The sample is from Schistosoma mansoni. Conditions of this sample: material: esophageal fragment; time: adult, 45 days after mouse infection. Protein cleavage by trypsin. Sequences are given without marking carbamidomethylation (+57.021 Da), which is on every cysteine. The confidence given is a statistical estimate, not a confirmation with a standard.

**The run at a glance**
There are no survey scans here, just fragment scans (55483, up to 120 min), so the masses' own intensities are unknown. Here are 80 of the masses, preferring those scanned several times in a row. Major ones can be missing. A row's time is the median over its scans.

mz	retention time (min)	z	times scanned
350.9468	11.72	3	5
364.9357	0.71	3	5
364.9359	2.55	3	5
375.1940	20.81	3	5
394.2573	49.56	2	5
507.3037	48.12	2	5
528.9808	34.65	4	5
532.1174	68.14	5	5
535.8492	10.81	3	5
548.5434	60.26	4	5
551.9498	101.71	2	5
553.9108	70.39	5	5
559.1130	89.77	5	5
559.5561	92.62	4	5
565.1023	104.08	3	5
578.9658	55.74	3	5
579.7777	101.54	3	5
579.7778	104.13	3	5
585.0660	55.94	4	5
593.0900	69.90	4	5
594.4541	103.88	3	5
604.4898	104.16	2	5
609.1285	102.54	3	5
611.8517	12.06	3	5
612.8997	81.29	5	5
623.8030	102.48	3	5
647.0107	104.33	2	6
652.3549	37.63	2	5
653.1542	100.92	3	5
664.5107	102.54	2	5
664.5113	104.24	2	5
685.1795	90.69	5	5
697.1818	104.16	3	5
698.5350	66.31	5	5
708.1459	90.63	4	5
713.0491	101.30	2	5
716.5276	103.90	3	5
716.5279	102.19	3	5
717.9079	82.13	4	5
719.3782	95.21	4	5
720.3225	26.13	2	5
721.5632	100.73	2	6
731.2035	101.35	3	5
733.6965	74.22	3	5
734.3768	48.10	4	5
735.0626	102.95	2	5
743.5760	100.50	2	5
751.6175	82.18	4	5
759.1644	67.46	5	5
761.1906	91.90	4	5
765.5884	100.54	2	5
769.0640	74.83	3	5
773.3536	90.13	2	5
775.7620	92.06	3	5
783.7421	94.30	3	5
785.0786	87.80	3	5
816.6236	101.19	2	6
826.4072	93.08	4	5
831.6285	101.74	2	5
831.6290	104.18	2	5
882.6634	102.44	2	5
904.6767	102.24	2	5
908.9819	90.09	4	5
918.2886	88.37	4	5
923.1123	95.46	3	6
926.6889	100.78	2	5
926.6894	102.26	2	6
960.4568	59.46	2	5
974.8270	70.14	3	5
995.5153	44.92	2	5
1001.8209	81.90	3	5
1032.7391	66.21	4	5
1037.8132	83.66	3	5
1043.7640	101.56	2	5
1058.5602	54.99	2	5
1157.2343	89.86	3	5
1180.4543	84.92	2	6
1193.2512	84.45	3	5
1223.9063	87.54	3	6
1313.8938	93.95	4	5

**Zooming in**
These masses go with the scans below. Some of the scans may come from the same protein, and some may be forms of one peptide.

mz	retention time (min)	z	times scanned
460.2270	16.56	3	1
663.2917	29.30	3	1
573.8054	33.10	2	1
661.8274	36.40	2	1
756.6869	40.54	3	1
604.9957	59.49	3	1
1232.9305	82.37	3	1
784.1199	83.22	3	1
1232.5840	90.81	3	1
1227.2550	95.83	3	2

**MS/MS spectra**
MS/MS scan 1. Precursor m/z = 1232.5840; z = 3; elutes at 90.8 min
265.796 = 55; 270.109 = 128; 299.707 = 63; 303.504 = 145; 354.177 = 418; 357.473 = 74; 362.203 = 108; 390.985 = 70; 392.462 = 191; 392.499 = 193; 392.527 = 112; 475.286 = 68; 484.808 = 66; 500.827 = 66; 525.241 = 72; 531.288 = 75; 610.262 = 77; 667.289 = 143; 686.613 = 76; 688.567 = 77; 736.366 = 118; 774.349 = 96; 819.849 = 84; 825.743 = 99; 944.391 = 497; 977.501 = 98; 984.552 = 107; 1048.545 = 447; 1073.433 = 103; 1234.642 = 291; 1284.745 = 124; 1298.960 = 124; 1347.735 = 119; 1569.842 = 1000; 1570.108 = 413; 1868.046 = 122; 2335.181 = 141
Peak annotations: y3 (362.203); y4 (475.286); y6 (736.366); y8 (977.501); y9 (1048.545); y11 (1234.642); y12 (1347.735); b5 (610.262); b6 (667.289); b8 (944.391); b9 (1073.433); PDG internal (270.109)
Candidates:
* CLPQ(-17.03)QGNYEFASTLVCDPDGLLSVAQINM(+15.99)LNTK (confidence 15%)
* CLPQQ(-17.03)GNYEFASTLVCDPDGLLSVAQINM(+15.99)LNTK (confidence 15%)
* CLPQQGN(-17.03)YEFASTLVCDPDGLLSVAQINM(+15.99)LNTK (confidence 10%)
The doubt is over which residue is modified.

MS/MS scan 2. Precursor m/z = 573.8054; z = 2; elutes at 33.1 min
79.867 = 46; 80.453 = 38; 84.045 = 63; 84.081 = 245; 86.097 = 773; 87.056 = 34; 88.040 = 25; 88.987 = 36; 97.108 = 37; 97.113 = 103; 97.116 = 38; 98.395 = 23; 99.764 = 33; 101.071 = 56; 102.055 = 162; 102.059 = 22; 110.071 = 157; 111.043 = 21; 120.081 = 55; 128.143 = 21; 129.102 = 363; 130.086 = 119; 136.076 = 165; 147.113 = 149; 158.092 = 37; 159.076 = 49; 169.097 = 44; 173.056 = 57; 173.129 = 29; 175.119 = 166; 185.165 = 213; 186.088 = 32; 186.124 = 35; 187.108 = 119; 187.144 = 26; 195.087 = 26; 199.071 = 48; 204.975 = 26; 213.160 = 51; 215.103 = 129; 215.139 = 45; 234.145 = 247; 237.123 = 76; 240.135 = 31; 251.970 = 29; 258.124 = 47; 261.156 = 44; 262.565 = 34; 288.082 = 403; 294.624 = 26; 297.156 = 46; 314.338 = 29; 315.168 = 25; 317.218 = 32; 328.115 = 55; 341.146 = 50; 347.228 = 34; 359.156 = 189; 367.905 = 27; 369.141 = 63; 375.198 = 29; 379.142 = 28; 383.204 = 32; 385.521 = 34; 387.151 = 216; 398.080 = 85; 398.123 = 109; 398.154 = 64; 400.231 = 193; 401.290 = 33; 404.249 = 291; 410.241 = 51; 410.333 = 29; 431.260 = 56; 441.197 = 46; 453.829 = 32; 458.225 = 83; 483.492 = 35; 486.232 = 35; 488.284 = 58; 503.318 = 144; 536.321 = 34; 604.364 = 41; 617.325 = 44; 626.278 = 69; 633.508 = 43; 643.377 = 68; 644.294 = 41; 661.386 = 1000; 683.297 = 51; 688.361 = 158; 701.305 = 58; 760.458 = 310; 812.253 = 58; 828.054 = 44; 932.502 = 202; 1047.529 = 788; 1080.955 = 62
Peak annotations: y1 (147.113); y2 (234.145); y3 (347.228); y4 (404.249); y5 (503.318); y6 (604.364); y7 (661.386); y8 (760.458); y10 (932.502); y11 (1047.529); b2 (215.103); b4 (387.151); y1-18 (129.102); y1-17 (130.086); y7-18 (643.377); b4-18 (369.141); b7-18 (626.278); a2 (187.108); a4 (359.156); GT internal (159.076); N(+0.98)G internal (173.056); N(+0.98)GD internal (288.082); GTVG internal (315.168); imm K-17 (84.081); imm L/I (86.097); imm D (88.040)
Candidates:
* VN(+0.98)GDVGTVGISK (confidence 99%)

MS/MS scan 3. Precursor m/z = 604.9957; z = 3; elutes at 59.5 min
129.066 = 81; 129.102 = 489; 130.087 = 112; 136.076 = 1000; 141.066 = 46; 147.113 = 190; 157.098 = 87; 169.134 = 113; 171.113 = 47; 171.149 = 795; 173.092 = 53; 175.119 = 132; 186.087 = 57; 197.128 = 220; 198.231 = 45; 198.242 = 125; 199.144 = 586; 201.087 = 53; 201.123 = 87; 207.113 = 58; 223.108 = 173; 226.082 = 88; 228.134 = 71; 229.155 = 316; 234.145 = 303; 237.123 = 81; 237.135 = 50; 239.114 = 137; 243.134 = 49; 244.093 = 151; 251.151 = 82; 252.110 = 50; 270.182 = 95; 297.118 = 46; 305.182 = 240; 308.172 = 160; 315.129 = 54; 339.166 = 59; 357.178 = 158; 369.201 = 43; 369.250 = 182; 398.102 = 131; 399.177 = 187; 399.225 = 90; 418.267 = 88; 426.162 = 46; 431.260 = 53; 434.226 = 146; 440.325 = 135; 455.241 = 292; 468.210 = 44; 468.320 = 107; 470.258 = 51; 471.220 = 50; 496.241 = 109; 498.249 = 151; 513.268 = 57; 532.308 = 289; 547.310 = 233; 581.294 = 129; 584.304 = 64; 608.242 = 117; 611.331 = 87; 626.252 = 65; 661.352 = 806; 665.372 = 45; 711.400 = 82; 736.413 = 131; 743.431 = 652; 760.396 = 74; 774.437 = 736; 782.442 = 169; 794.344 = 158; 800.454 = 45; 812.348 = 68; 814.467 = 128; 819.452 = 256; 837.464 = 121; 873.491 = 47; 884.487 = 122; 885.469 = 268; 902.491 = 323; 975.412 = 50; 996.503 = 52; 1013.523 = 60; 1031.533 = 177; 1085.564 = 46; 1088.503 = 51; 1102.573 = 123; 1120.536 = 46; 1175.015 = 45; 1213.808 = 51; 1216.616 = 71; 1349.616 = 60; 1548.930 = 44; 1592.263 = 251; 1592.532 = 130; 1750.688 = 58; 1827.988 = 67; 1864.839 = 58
Peak annotations: y1 (147.113); y2 (234.145); y3 (305.182); y4 (418.267); y5 (532.308); y6 (661.352); y7 (774.437); y8 (902.491); y9 (1031.533); y10 (1102.573); y11 (1216.616); b2 (199.144); b4 (369.250); b5 (468.320); b7 (711.400); b8 (782.442); y1-18 (129.102); y1-17 (130.087); y4-17^2 (201.123); y8-18 (884.487); y8-17 (885.469); y9-18 (1013.523); a2 (171.149); a5 (440.325); VLG internal (270.182); ENA-18 internal (297.118); ENA internal (315.129); LEN-18 internal (339.166); LEN internal (357.178); LGVE internal (399.225); LENL internal (470.258)
Candidates:
* VVLGVENAEQLENLASK (confidence 99%)
Probably mixed in: THNGESVSYLFNHVPL [z=3] - y2 (229.155); b2 (239.114); b6 (626.252); b8 (812.348); b9 (975.412); b10 (1088.503); b12 (1349.616)

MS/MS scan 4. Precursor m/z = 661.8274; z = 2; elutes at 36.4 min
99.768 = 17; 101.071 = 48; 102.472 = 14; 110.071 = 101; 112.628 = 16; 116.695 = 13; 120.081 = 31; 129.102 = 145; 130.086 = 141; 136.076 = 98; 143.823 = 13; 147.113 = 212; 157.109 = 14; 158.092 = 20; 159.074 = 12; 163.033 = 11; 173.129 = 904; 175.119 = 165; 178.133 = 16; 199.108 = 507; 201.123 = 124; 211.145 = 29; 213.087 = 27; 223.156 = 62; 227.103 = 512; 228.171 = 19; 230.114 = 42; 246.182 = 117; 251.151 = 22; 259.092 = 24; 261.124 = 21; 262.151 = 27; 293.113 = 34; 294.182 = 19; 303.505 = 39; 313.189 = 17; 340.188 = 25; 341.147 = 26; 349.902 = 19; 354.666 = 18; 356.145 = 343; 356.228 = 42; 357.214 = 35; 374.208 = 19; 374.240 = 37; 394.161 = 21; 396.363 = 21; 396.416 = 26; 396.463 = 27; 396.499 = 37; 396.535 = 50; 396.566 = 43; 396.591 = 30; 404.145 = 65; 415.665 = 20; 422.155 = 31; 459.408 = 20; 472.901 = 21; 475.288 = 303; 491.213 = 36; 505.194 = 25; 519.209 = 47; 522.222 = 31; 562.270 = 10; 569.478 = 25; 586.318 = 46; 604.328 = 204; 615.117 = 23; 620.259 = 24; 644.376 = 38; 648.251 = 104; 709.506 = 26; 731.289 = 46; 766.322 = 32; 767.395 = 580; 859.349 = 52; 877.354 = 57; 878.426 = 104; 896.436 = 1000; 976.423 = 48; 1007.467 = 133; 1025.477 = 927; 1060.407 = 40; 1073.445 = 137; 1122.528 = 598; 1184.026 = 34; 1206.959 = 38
Peak annotations: y1 (147.113); y2 (246.182); y3 (374.240); y4 (475.288); y5 (604.328); y6 (767.395); y7 (896.436); y8 (1025.477); y9 (1122.528); b2 (201.123); y1-18 (129.102); y1-17 (130.086); y2-18 (228.171); y3-18 (356.228); y3-17 (357.214); y5-18 (586.318); y7-18 (878.426); y8-18 (1007.467); a2 (173.129); PE-28 internal (199.108); LP internal (211.145); PE internal (227.103); TQ internal (230.114); EE internal (259.092); EY internal (293.113); LPE internal (340.188); PEE internal (356.145); YET internal (394.161); EEY-18 internal (404.145); EEY internal (422.155); PEEY internal (519.209); YETQ internal (522.222); PEEYE internal (648.251); imm Q (101.071); imm Y (136.076)
Candidates:
* SLPEEYETQVK (confidence 99%)

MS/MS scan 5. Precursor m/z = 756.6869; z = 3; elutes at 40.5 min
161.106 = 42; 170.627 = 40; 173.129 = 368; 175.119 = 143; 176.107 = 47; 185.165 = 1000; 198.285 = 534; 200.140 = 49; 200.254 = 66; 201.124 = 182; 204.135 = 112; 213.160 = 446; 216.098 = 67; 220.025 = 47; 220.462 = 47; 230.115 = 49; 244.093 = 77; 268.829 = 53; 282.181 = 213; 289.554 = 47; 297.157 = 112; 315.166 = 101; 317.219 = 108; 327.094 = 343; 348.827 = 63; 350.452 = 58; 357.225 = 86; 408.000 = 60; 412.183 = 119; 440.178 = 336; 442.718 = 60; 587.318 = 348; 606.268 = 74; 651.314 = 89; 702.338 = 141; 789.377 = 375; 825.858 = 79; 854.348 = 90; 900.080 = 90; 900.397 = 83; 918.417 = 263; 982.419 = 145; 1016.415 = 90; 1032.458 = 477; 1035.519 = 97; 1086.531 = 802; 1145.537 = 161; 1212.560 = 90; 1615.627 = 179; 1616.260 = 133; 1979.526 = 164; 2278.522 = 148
Peak annotations: none made
Candidates: unassigned

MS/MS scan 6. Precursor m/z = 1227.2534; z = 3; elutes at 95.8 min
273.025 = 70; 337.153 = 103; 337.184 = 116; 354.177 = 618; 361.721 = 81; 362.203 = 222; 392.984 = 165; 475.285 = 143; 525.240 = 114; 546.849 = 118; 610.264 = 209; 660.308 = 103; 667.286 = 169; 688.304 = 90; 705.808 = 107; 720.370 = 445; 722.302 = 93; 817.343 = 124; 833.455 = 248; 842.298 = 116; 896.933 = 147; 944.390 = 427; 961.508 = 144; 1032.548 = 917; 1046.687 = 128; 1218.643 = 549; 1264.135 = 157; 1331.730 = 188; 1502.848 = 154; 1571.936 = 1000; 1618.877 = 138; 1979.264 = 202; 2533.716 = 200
Peak annotations: y3 (362.203); y4 (475.285); y6 (720.370); y7 (833.455); y8 (961.508); y9 (1032.548); y11 (1218.643); y12 (1331.730); b5 (610.264); b6 (667.286); b8 (944.390)
Candidates:
* CLPQ(-17.03)QGNYEFASTLVCDPDGLLSVAQINMLNTK (confidence 15%)
* CLPQQ(-17.03)GNYEFASTLVCDPDGLLSVAQINMLNTK (confidence 15%)
* CLPQQGN(-17.03)YEFASTLVCDPDGLLSVAQINMLNTK (confidence 5%)
The doubt is over which residue is modified.

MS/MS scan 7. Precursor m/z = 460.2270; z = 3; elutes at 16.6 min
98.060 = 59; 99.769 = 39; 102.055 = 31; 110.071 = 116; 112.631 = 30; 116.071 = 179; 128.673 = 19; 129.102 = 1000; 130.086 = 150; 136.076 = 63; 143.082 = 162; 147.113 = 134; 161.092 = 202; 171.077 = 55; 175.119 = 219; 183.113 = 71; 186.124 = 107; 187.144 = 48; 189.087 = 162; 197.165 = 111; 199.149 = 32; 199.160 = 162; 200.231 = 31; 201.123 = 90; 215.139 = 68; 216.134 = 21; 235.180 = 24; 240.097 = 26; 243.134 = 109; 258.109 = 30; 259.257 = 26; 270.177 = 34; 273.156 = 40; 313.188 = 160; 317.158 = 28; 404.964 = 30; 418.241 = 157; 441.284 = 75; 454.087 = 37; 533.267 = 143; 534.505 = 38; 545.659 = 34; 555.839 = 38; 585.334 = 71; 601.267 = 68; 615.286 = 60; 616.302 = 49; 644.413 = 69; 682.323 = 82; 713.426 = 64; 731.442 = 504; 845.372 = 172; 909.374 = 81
Peak annotations: y1 (175.119); y3 (418.241); y4 (533.267); y7 (909.374); y5-64 (616.302); y7-64 (845.372); imm E (102.055)
Candidates:
* KIEVDNM(+15.99)DKDR (confidence 90%)

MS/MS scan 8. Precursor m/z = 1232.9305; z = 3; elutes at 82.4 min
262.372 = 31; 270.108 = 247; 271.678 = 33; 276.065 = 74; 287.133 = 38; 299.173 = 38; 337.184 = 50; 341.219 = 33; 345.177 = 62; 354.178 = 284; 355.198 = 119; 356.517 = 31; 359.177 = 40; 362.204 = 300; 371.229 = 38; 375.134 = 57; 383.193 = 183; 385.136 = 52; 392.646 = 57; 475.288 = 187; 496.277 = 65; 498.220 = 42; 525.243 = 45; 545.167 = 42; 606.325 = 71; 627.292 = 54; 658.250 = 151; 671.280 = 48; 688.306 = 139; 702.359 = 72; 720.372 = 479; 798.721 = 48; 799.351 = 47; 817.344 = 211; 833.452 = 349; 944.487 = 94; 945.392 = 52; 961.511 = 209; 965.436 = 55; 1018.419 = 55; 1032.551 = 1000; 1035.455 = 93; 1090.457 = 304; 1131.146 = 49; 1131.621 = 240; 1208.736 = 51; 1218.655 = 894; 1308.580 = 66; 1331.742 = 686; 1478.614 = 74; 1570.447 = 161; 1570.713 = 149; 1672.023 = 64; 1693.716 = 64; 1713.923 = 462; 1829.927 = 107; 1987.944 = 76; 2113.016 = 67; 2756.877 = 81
Peak annotations: y3 (362.204); y4 (475.288); y5 (606.325); y6 (720.372); y7 (833.452); y8 (961.511); y9 (1032.551); y10 (1131.621); y11 (1218.655); y12 (1331.742); y16 (1713.923); b5 (627.292); b9 (1090.457); b11 (1308.580); y3-17 (345.177); y6-18 (702.359); y8-17 (944.487); PDG internal (270.108); CD internal (276.065); VAQ internal (299.173); PQQ internal (354.178); INM internal (359.177); GLLS internal (371.229); VCD internal (375.134); PDGL internal (383.193); DPDG internal (385.136); PDGLL internal (496.277); PQQGN internal (525.243); PQQGNY internal (688.306)
Candidates:
* CLPQQGNYEFASTLVCDPDGLLSVAQINMLNTK (confidence 90%)

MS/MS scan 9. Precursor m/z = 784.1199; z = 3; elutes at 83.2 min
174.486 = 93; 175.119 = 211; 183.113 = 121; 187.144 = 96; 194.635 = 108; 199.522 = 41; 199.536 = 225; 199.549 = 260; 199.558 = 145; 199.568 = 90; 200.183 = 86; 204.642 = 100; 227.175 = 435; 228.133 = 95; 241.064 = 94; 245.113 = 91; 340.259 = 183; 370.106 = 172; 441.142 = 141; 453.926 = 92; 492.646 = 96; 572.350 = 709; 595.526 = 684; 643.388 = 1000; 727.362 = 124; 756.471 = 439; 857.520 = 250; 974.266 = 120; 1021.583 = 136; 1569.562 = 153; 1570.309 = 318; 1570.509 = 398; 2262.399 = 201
Peak annotations: y1 (175.119); y5 (572.350); y6 (643.388); y7 (756.471); y8 (857.520); b2 (227.175); b3 (340.259); NL internal (228.133)
Candidates:
* IILLYSKDDGVLYTIAGNLLR (confidence 90%)

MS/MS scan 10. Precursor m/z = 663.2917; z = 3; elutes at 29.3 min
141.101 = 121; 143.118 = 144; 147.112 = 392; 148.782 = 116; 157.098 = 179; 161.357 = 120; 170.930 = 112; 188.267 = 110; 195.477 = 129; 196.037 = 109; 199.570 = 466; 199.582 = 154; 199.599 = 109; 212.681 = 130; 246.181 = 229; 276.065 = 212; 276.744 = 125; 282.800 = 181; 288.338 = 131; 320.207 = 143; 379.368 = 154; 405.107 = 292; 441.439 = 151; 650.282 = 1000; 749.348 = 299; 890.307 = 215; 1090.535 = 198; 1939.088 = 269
Peak annotations: y1 (147.112); y2 (246.181); y5 (650.282); y6 (749.348); b2 (157.098); CDE internal (405.107)
Candidates:
* VGLNQHCDSNNVCDEVK (confidence 90%)

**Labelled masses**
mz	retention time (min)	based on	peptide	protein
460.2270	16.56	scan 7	KIEVDNM(+15.99)DKDR	TPM domain-containing protein (G4VT07)
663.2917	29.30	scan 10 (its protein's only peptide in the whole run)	VGLNQHCDSNNVCDEVK	MANSC domain-containing protein (A0A3Q0KNP0) (rests on one peptide)
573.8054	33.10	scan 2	VN(+0.98)GDVGTVGISK	Glycine cleavage system H protein (A0A3Q0KRX6)
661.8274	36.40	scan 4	SLPEEYETQVK	TPM domain-containing protein (G4VT07)
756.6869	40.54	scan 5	unknown	-
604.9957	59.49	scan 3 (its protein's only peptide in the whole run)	VVLGVENAEQLENLASK	peptidyl-tRNA hydrolase (Q15ET0) (rests on one peptide)
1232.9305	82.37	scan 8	CLPQQGNYEFASTLVCDPDGLLSVAQINMLNTK	TPM domain-containing protein (G4VT07)
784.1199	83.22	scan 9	IILLYSKDDGVLYTIAGNLLR	TPM domain-containing protein (G4VT07)
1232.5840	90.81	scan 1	CLPQ(-17.03)QGNYEFASTLVCDPDGLLSVAQINM(+15.99)LNTK (only a guess)	TPM domain-containing protein (G4VT07), if the peptide is right
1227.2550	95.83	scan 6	CLPQ(-17.03)QGNYEFASTLVCDPDGLLSVAQINMLNTK (only a guess)	TPM domain-containing protein (G4VT07), if the peptide is right

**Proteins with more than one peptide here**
- Scans 4, 7, 8 and 9: 4 peptides of TPM domain-containing protein (G4VT07). These scans cover residues 22-32, 44-76, 107-117 and 146-166 of its 216 residues. Scans 1 and 6 may belong here too.